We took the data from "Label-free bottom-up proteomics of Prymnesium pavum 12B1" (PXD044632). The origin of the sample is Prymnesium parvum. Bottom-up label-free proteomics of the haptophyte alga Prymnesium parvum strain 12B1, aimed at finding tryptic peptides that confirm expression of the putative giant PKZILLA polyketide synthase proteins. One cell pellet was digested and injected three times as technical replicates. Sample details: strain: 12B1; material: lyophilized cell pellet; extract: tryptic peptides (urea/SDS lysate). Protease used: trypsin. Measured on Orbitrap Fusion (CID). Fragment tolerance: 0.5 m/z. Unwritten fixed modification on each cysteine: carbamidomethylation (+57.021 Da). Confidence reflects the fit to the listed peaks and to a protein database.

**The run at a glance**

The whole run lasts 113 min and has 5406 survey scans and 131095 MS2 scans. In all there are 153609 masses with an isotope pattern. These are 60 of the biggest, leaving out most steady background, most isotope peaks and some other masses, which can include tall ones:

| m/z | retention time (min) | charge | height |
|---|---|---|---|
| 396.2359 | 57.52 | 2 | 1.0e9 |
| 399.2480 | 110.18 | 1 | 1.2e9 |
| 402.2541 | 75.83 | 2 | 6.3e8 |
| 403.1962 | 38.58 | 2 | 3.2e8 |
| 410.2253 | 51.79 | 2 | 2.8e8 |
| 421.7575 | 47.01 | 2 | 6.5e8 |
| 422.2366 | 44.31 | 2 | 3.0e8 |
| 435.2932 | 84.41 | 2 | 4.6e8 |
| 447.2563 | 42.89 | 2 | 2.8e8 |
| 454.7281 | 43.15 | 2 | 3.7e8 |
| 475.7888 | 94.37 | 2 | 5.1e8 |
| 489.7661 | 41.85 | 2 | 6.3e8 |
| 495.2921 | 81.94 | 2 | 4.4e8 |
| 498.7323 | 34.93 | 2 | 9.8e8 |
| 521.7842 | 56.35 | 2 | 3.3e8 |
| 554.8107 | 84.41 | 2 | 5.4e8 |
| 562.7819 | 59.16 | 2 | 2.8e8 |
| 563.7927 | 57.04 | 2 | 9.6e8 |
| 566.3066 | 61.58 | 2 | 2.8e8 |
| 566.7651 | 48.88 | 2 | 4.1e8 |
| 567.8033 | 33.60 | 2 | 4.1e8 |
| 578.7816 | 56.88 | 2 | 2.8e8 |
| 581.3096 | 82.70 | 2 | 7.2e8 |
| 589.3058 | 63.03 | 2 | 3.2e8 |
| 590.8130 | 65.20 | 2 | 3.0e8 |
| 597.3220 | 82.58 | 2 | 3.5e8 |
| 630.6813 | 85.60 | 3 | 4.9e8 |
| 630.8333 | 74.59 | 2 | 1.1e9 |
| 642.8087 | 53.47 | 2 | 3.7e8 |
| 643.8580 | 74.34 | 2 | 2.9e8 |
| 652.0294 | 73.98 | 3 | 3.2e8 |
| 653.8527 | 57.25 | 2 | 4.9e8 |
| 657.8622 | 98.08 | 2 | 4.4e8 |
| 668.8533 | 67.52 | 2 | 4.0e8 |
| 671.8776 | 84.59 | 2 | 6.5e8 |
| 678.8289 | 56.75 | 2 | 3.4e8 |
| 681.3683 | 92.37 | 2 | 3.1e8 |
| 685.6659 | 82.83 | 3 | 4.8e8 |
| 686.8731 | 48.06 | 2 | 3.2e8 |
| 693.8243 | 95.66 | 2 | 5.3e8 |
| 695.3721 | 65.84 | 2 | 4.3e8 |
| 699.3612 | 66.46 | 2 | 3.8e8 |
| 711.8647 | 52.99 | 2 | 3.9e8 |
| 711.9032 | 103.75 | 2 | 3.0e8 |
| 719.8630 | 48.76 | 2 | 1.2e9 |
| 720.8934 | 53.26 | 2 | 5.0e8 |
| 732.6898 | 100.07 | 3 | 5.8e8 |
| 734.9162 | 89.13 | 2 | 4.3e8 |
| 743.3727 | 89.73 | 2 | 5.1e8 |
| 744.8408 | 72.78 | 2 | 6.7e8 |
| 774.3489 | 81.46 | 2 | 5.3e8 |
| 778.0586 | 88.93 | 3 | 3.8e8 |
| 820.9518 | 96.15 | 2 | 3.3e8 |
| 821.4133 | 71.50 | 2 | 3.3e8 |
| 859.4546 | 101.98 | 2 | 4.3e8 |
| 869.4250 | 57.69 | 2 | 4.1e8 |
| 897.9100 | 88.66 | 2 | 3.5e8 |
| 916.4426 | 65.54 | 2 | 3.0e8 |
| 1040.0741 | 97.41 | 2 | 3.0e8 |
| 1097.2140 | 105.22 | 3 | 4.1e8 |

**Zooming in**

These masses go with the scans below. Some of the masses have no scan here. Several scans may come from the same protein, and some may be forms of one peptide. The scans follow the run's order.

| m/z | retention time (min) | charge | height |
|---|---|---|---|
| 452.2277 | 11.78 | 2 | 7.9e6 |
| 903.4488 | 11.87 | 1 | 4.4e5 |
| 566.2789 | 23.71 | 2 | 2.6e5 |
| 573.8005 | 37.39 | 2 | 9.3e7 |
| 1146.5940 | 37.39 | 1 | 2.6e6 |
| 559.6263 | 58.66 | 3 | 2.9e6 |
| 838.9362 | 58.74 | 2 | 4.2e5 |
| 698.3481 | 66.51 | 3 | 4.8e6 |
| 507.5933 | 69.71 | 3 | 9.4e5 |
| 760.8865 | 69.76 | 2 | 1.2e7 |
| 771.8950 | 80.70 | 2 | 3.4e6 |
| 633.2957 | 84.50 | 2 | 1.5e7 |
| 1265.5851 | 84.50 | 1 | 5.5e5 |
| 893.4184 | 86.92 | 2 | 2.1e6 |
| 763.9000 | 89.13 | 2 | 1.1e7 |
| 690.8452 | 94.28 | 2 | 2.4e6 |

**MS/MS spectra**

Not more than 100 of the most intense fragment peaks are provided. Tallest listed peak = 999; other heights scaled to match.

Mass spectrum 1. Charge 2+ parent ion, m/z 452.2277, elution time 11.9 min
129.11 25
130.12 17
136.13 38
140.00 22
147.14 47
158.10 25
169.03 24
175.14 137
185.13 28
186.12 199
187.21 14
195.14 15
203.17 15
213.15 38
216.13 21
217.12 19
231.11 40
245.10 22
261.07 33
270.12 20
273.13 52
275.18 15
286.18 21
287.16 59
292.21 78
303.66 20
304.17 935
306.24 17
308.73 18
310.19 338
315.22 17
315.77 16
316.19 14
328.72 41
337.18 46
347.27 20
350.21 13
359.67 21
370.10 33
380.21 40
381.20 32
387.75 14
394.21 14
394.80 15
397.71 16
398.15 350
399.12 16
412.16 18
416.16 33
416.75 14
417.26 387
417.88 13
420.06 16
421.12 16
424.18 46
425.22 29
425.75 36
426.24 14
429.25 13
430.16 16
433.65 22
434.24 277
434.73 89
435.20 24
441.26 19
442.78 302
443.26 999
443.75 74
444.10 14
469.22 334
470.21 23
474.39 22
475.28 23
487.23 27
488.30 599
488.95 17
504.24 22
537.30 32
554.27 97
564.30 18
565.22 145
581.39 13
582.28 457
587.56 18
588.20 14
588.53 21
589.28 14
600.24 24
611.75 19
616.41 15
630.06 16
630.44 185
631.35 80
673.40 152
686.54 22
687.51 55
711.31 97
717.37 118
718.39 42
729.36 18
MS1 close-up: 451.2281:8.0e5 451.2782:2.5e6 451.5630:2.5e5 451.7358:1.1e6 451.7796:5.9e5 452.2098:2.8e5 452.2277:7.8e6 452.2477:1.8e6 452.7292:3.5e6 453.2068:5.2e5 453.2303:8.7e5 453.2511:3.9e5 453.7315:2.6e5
Match: ETGQAIER [confident, 99%]
Labelled peaks: y1 = 175.14 | y2 = 304.17 | y3 = 417.26 | y4 = 488.30 | y6 = 673.40 | b2 = 231.11 | b4 = 416.16 | b5 = 487.23 | b6 = 600.24 | y1-17 = 158.10 | y2-18 = 286.18 | y2-17 = 287.16 | b2-18 = 213.15 | b4-18 = 398.15 | b5-18 = 469.22 | b6-18 = 582.28 | b7-18 = 711.31 | p-18^2 = 443.26

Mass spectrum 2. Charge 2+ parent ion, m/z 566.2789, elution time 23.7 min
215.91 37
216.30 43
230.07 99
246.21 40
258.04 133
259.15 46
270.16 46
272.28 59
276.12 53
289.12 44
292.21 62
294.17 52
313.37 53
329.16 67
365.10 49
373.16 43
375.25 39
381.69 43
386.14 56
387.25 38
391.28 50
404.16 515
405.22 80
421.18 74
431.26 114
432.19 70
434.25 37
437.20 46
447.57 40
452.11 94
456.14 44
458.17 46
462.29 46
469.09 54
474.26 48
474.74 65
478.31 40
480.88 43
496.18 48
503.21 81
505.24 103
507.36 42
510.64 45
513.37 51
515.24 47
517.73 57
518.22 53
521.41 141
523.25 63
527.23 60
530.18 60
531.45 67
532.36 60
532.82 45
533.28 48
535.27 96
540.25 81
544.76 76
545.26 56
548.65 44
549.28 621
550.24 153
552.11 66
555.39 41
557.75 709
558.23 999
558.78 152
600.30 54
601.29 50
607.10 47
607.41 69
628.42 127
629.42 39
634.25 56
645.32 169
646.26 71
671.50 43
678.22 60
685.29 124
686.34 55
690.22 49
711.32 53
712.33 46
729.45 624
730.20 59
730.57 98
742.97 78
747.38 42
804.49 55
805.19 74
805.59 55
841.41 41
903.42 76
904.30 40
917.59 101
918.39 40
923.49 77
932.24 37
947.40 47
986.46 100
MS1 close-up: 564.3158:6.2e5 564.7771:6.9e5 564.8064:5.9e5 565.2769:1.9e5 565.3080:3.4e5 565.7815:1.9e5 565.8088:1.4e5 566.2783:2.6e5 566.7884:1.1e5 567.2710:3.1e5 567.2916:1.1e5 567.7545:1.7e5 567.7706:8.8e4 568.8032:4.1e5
Match: no reliable match

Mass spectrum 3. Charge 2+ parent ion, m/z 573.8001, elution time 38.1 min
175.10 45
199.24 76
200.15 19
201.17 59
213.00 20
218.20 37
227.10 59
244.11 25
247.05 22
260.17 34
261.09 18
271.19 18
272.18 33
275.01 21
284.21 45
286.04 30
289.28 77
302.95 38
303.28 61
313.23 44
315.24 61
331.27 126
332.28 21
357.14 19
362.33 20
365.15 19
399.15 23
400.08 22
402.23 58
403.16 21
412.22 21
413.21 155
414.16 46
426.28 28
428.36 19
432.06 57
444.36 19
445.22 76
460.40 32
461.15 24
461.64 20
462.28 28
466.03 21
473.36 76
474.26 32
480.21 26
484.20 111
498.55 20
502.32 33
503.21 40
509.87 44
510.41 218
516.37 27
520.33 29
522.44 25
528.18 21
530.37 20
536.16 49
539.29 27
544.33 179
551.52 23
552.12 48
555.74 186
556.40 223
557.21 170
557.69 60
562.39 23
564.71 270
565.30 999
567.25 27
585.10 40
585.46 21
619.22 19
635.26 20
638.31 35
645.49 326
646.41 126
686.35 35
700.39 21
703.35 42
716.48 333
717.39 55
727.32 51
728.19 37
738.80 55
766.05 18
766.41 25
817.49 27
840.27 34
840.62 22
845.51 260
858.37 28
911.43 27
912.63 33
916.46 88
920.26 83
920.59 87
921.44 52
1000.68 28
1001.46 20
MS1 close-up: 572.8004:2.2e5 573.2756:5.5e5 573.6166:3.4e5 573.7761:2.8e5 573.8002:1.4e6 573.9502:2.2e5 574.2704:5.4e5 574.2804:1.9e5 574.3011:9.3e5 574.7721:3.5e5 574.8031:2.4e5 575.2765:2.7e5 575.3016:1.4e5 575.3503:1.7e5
Match: ETAEATAALAAK [confident, 99%]
Labelled peaks: y2 = 218.20 | y3 = 289.28 | y4 = 402.23 | y5 = 473.36 | y6 = 544.33 | y7 = 645.49 | y8 = 716.48 | y9 = 845.51 | y10 = 916.46 | b5 = 502.32 | b9 = 858.37 | y2-17 = 201.17 | b3-18 = 284.21 | b4-18 = 413.21 | b5-18 = 484.20 | b8-18 = 727.32 | b10-18 = 911.43 | p-18^2 = 564.71 | b4-18 isotope = 414.16 | y7 isotope = 646.41

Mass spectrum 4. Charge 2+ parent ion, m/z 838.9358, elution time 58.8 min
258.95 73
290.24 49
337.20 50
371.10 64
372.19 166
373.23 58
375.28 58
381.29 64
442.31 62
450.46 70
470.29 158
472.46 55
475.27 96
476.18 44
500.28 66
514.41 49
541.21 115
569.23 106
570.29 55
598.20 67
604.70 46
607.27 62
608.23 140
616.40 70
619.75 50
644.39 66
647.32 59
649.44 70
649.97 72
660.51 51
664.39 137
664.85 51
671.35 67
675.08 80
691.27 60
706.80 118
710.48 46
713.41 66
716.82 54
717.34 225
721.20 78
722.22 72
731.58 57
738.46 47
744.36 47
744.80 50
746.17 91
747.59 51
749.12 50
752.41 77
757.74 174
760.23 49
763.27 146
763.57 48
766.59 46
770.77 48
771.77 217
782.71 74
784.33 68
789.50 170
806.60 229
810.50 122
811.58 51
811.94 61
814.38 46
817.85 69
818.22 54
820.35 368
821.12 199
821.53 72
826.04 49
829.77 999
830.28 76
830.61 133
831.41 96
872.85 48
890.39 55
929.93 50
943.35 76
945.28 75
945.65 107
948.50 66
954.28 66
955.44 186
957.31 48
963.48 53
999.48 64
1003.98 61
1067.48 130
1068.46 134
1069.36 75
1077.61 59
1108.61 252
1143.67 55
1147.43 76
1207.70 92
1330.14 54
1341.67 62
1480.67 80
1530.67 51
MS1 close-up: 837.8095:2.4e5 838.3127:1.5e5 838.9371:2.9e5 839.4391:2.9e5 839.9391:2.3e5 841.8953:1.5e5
Match: VPSGEVYGGNPAVFKR [confident, 99%]
Labelled peaks: y3 = 450.46 | y6 = 717.34 | y9 = 945.65 | y10 = 1108.61 | y11 = 1207.70 | y14 = 1480.67 | b5 = 470.29 | b6 = 569.23 | y7-17 = 814.38 | b10-17 = 943.35 | a5 = 442.31 | a6 = 541.21 | b8 or y15^2 = 789.50 | p-18^2 = 829.77

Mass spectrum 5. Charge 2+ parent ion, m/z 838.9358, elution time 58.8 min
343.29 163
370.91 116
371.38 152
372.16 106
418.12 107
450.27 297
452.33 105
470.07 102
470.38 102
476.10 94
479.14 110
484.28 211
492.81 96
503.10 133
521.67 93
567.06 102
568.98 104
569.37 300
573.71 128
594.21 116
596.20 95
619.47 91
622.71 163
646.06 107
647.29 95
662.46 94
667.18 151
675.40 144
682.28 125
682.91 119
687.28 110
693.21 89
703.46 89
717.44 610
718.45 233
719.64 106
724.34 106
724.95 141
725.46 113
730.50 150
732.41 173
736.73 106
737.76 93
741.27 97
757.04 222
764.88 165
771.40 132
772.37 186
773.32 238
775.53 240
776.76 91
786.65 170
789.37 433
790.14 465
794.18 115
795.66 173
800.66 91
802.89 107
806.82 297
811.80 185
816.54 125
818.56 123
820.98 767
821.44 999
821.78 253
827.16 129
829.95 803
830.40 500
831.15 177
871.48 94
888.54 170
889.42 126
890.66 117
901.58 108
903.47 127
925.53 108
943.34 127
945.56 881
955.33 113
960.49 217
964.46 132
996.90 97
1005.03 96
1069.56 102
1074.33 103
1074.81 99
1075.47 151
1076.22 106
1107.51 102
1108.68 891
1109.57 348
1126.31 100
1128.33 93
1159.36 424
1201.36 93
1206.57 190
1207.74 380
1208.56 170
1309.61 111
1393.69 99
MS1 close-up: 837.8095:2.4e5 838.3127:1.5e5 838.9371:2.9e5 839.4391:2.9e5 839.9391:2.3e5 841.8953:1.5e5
The same precursor as scan 4 and at about the same time. Recurring here: scan 4's b5, b6, y3, y6, y9, y10 and y11.
Match: VPSGEVYGGNPAVFKR [confident, 99%]
Labelled peaks: y3 = 450.27 | y6 = 717.44 | y8 = 888.54 | y9 = 945.56 | y10 = 1108.68 | y11 = 1207.74 | y13 = 1393.69 | b5 = 470.38 | b6 = 569.37 | b7 = 732.41 | b8 = 789.37 | b10 = 960.49 | y8-17 = 871.48 | b5-18 = 452.33 | b8-18 = 771.40 | p-18^2 = 829.95 | y6 isotope = 718.45 | y10 isotope = 1109.57 | y11 isotope = 1208.56

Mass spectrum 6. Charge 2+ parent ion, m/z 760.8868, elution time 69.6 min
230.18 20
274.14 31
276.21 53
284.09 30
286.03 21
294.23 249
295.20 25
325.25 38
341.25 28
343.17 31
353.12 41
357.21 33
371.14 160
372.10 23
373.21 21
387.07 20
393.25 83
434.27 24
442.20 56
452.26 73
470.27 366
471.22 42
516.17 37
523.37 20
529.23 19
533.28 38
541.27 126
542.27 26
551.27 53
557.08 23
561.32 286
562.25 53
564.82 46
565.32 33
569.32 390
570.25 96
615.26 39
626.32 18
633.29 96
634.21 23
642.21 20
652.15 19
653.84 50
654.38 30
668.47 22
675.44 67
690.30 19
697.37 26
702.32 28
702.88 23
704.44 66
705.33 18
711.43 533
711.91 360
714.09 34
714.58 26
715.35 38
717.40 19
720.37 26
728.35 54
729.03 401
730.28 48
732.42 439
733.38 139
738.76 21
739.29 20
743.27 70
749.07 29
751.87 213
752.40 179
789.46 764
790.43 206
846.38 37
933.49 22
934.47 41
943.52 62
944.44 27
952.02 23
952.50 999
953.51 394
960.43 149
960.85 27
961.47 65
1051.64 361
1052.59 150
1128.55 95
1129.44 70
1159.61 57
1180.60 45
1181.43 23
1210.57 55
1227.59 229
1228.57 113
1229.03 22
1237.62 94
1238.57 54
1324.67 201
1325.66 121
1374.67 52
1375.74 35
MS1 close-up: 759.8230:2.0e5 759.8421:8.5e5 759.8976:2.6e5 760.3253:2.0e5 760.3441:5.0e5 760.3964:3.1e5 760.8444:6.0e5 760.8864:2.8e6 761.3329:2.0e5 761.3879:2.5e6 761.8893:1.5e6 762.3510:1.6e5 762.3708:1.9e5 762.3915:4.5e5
Relative to scan 4, the neutral mass is about 156.10 Da lighter. The peaks in common include that scan's b5 and b6. Moved by the same mass: scan 4's y3 to 294.23 (y2 here), y6 to 561.32 (y5 here), y9 to 789.46 (y8 here), y10 to 952.50 (y9 here), y11 to 1051.64 (y10 here).
Match: VPSGEVYGGNPAVFK [confident, 99%]
Labelled peaks: y2 = 294.23 | y3 = 393.25 | y5 = 561.32 | y6 = 675.44 | y7 = 732.42 | y8 = 789.46 | y9 = 952.50 | y10 = 1051.64 | y11 = 1180.60 | y12 = 1237.62 | y13 = 1324.67 | y14^2 = 711.43 | b3 = 284.09 | b4 = 341.25 | b5 = 470.27 | b6 = 569.32 | b9 = 846.38 | b10 = 960.43 | b12 = 1128.55 | b13 = 1227.59 | b14 = 1374.67 | y2-18 = 276.21 | y9-18 = 934.47 | b5-18 = 452.26 | b6-18 = 551.27 | b10-17 = 943.52 | b13-17 = 1210.57 | a5 = 442.20 | a6 = 541.27 | a7 = 704.44 | p-18^2 = 751.87 | b5 isotope = 471.22 | y5 isotope = 562.25 | b6 isotope = 570.25 | y7 isotope = 733.38 | y8 isotope = 790.43 | b10-17 isotope = 944.44 | y9 isotope = 953.51 | y10 isotope = 1052.59 | b12 isotope = 1129.44 | y11 isotope = 1181.43 | b13 isotope = 1228.57 | y12 isotope = 1238.57 | y13 isotope = 1325.66 | b14 isotope = 1375.74

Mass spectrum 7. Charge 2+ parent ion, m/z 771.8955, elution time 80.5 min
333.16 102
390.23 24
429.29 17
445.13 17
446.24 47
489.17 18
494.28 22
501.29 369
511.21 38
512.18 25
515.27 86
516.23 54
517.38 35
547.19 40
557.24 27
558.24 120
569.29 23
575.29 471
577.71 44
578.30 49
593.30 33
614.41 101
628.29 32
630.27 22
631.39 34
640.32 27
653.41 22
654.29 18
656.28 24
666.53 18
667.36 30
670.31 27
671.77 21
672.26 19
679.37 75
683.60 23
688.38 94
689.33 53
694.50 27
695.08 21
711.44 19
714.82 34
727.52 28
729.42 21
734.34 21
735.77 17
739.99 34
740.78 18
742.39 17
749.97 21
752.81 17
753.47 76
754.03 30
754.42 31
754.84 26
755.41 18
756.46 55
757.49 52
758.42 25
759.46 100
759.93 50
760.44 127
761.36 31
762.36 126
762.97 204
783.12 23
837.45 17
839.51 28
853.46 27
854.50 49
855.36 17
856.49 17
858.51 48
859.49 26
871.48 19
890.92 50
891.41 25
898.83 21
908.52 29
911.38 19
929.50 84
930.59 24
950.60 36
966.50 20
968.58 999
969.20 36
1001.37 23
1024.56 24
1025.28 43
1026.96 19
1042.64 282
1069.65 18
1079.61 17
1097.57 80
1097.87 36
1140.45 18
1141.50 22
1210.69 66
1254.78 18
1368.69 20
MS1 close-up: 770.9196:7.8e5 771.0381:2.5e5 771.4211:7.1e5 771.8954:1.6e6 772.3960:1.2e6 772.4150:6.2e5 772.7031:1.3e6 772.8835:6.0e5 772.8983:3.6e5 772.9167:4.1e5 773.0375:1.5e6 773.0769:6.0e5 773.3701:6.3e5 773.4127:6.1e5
Match: NAM[Oxidation]LEPGSLLPTGAR [confident, 99%]
Labelled peaks: y5 = 501.29 | y6 = 614.41 | y7 = 727.52 | y10 = 968.58 | y11 = 1097.57 | y12 = 1210.69 | y13^2 = 679.37 | b3 = 333.16 | b4 = 446.24 | b5 = 575.29 | b7 = 729.42 | b9 = 929.50 | b10 = 1042.64 | b14 = 1368.69 | y9-18 = 853.46 | y9-17 = 854.50 | y10-18 = 950.60 | b5-18 = 557.24 | b5-17 = 558.24 | b10-18 = 1024.56 | a5 = 547.19 | p-18^2 = 762.97 | y9-17 isotope = 855.36 | b9 isotope = 930.59

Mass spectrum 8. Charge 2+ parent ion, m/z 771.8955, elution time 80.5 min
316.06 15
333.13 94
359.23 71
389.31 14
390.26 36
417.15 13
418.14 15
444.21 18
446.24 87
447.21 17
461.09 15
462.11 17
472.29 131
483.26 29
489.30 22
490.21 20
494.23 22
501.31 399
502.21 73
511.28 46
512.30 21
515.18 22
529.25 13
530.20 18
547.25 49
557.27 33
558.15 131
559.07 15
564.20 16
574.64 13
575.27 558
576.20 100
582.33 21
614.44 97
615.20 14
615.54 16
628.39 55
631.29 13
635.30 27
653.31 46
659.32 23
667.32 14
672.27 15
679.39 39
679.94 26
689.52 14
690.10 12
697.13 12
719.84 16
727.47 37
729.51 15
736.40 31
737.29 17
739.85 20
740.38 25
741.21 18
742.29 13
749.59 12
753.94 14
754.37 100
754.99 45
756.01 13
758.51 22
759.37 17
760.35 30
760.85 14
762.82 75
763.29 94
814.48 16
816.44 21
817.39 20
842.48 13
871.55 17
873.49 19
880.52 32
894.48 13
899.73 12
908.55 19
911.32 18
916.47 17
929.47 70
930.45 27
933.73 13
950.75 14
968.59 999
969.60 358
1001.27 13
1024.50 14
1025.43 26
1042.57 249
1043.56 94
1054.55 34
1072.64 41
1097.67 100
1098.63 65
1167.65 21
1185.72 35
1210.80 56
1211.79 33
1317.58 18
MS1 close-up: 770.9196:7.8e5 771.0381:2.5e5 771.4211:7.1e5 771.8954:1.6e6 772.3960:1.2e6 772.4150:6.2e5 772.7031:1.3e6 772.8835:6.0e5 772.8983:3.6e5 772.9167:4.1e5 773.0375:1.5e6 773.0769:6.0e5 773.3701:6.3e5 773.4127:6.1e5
Same precursor as scan 7 and at about the same time. Shared peaks include scan 7's b10, y5, y6, y7, y10, y11, y12 and y13^2.
Match: NAM[Oxidation]LEPGSLLPTGAR [confident, 99%]
Labelled peaks: y5 = 501.31 | y6 = 614.44 | y7 = 727.47 | y10 = 968.59 | y11 = 1097.67 | y12 = 1210.80 | y13^2 = 679.39 | b3 = 333.13 | b4 = 446.24 | b5 = 575.27 | b8 = 816.44 | b9 = 929.47 | b10 = 1042.57 | y5-18 = 483.26 | b5-18 = 557.27 | b5-17 = 558.15 | a5 = 547.25 | b4 isotope = 447.21 | y5 isotope = 502.21 | b5-17 isotope = 559.07 | b5 isotope = 576.20 | b9 isotope = 930.45 | y10 isotope = 969.60 | b10 isotope = 1043.56 | y11 isotope = 1098.63 | y12 isotope = 1211.79

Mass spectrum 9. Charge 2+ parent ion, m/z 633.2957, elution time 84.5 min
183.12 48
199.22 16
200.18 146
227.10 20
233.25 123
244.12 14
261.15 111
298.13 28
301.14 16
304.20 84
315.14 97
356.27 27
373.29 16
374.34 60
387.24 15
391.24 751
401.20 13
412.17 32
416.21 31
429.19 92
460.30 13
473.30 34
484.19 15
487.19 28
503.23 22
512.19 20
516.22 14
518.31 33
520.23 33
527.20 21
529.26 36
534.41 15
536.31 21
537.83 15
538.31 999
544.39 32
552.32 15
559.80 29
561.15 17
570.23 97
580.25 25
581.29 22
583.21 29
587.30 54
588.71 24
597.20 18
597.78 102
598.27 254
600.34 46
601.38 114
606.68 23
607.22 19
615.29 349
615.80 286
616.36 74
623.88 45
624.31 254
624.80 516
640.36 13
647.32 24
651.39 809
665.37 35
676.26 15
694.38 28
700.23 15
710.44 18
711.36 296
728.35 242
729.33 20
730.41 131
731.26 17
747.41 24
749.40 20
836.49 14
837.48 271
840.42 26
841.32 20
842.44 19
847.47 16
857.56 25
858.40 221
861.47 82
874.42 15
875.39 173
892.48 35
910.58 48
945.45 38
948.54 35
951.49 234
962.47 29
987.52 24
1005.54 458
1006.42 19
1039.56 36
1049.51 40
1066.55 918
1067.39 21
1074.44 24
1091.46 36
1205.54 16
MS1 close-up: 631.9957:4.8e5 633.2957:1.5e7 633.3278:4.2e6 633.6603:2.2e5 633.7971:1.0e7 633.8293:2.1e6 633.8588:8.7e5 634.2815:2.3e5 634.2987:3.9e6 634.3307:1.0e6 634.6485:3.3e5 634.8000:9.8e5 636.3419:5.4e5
Match: AQDNWLFSER [confident, 99%]
Labelled peaks: y2 = 304.20 | y3 = 391.24 | y4 = 538.31 | y5 = 651.39 | y6 = 837.48 | y7 = 951.49 | y8 = 1066.55 | y9^2 = 597.78 | b2 = 200.18 | b3 = 315.14 | b4 = 429.19 | b5 = 615.29 | b6 = 728.35 | b7 = 875.39 | b8 = 962.47 | b9 = 1091.46 | y4-18 = 520.23 | y8-17 = 1049.51 | b2-17 = 183.12 | b3-17 = 298.13 | b4-17 = 412.17 | b5-17 = 598.27 | b6-17 = 711.36 | b7-18 = 857.56 | b7-17 = 858.40 | b8-17 = 945.45 | b9-17 = 1074.44 | a5 = 587.30 | p-18^2 = 624.31 | b6 isotope = 729.33 | y8 isotope = 1067.39

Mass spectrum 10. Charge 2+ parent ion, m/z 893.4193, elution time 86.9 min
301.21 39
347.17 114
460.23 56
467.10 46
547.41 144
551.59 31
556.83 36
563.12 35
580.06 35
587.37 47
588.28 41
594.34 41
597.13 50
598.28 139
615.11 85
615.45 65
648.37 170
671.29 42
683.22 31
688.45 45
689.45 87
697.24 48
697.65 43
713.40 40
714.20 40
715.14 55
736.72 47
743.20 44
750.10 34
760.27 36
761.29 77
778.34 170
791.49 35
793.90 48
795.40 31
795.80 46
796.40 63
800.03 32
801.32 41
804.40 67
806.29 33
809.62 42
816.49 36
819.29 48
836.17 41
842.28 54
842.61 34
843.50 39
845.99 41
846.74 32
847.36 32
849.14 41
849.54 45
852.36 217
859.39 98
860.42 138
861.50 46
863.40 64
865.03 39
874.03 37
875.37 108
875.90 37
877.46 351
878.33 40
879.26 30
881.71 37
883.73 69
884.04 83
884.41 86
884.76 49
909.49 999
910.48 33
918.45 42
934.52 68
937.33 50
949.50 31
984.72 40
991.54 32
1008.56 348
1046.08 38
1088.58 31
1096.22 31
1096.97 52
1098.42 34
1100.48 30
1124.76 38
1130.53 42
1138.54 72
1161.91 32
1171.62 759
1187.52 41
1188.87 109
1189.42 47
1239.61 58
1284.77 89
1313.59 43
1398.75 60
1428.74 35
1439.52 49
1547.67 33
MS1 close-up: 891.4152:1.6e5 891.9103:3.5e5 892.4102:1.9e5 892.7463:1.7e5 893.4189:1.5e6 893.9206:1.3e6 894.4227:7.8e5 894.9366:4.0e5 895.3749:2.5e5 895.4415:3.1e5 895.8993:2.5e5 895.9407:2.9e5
Match: GDQSNIYVGGFTSIGDR [confident, 99%]
Labelled peaks: y3 = 347.17 | y4 = 460.23 | y5 = 547.41 | y6 = 648.37 | y7 = 795.40 | y8 = 852.36 | y9 = 909.49 | y10 = 1008.56 | y11 = 1171.62 | y12 = 1284.77 | y13 = 1398.75 | b3 = 301.21 | b6 = 615.45 | b7 = 778.34 | b8 = 877.46 | b9 = 934.52 | b11 = 1138.54 | b12 = 1239.61 | b6-17 = 598.28 | b7-18 = 760.27 | b7-17 = 761.29 | b8-18 = 859.39 | b8-17 = 860.42 | a6 = 587.37 | p-18^2 = 884.41 | b8-17 isotope = 861.50 | b8 isotope = 878.33 | y9 isotope = 910.48

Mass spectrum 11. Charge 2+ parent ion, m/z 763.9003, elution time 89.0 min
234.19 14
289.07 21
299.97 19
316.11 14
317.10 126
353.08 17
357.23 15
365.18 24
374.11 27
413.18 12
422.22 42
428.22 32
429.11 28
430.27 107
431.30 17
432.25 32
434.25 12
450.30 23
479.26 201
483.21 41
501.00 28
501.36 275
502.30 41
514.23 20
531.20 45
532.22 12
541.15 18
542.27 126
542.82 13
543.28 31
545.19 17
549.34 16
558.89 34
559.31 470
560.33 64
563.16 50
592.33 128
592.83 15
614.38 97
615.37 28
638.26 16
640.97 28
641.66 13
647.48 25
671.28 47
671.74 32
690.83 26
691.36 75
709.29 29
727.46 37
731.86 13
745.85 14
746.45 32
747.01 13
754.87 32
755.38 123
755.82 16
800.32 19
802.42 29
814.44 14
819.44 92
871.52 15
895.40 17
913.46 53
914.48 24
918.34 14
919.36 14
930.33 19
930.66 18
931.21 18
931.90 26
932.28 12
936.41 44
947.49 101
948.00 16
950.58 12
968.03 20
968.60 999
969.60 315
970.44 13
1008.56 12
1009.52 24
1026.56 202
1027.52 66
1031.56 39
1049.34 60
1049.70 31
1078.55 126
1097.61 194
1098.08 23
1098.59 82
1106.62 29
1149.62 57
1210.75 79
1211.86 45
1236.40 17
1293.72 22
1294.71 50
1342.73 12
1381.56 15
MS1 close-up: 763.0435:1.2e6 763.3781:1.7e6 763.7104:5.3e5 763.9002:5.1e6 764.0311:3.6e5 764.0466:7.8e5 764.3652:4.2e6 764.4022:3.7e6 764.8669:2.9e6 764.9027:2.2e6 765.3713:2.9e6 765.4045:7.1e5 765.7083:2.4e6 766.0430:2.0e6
Compared with scan 7, this peptide measures about 15.99 Da lighter. Shared peaks include that scan's y5, y6, y7, y10, y11 and y12. Shifted by that mass: scan 7's b3 to 317.10, b4 to 430.27, b5 to 559.31, b9 to 913.46, b10 to 1026.56.
Match: NAMLEPGSLLPTGAR [confident, 99%]
Labelled peaks: y5 = 501.36 | y6 = 614.38 | y7 = 727.46 | y10 = 968.60 | y11 = 1097.61 | y12 = 1210.75 | b3 = 317.10 | b4 = 430.27 | b5 = 559.31 | b9 = 913.46 | b10 = 1026.56 | y5-18 = 483.21 | b5-17 = 542.27 | b10-17 = 1009.52 | b11-17 = 1106.62 | a3 = 289.07 | a5 = 531.20 | b4 isotope = 431.30 | y5 isotope = 502.30 | b5 isotope = 560.33 | y6 isotope = 615.37 | b9 isotope = 914.48 | y10 isotope = 969.60 | b10 isotope = 1027.52 | y12 isotope = 1211.86

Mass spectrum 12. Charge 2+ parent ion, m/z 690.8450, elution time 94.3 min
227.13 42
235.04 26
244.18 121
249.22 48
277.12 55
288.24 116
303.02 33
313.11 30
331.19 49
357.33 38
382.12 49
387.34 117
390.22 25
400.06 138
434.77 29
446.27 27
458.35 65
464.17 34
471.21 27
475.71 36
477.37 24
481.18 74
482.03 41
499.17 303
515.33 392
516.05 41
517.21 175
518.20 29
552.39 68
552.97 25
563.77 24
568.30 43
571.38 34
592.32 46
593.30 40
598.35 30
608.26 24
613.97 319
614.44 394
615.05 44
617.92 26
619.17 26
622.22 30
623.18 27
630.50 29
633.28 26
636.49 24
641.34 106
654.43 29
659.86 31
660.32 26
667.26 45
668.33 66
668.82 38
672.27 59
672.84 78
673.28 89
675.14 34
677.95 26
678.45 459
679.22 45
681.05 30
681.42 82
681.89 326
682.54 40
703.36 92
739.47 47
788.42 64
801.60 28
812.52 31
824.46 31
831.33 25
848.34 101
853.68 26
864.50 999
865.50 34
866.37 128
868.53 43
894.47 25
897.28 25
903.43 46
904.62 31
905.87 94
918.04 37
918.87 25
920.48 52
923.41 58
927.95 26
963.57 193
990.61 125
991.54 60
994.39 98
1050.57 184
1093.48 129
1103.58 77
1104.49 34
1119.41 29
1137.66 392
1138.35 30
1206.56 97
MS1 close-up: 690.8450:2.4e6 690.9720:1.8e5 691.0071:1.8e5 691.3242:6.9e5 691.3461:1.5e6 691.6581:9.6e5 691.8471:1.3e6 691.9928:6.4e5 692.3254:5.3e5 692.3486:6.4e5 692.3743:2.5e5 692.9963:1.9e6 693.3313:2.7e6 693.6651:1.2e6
Match: DQSSVWYGAVLR [confident, 99%]
Labelled peaks: y2 = 288.24 | y3 = 387.34 | y4 = 458.35 | y5 = 515.33 | y6 = 678.45 | y7 = 864.50 | y8 = 963.57 | y9 = 1050.57 | y10 = 1137.66 | b2 = 244.18 | b3 = 331.19 | b5 = 517.21 | b6 = 703.36 | b7 = 866.37 | b8 = 923.41 | b9 = 994.39 | b10 = 1093.48 | b11 = 1206.56 | b2-17 = 227.13 | b3-18 = 313.11 | b4-18 = 400.06 | b5-18 = 499.17 | b7-18 = 848.34 | a4 = 390.22 | p-18^2 = 681.89 | b5 isotope = 518.20 | y7 isotope = 865.50

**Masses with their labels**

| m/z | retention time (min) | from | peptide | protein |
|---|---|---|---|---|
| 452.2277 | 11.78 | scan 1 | ETGQAIER | Gamma carbonic anhydrase (A0AB34IU48) |
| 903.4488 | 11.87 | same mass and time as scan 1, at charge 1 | ETGQAIER | Gamma carbonic anhydrase (A0AB34IU48) |
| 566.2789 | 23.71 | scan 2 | unknown | - |
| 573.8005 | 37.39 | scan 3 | ETAEATAALAAK | Gamma carbonic anhydrase (A0AB34IU48) |
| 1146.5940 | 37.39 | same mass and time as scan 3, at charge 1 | ETAEATAALAAK | Gamma carbonic anhydrase (A0AB34IU48) |
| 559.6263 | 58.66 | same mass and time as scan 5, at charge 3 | VPSGEVYGGNPAVFKR | Gamma carbonic anhydrase (A0AB34IU48) |
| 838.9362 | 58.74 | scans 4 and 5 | VPSGEVYGGNPAVFKR | Gamma carbonic anhydrase (A0AB34IU48) |
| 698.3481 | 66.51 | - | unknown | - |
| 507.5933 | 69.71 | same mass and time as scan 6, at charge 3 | VPSGEVYGGNPAVFK | Gamma carbonic anhydrase (A0AB34IU48) |
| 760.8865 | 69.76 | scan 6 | VPSGEVYGGNPAVFK | Gamma carbonic anhydrase (A0AB34IU48) |
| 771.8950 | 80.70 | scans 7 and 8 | NAM[Oxidation]LEPGSLLPTGAR | Gamma carbonic anhydrase (A0AB34IU48) |
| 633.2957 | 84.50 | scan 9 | AQDNWLFSER | Gamma carbonic anhydrase (A0AB34IU48) |
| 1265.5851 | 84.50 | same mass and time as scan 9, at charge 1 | AQDNWLFSER | Gamma carbonic anhydrase (A0AB34IU48) |
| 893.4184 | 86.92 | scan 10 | GDQSNIYVGGFTSIGDR | Gamma carbonic anhydrase (A0AB34IU48) |
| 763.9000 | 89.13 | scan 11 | NAMLEPGSLLPTGAR | Gamma carbonic anhydrase (A0AB34IU48) |
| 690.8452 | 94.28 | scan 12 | DQSSVWYGAVLR | Gamma carbonic anhydrase (A0AB34IU48) |

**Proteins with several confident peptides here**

- Scans 1, 3, 4, 5, 6, 7, 8, 9, 10, 11 and 12: 8 peptides of Gamma carbonic anhydrase (AB1Y20_008146, A0AB34IU48). These scans cover residues 30-37, 42-51, 88-116, 173-203 and 215-226 of its 252 residues.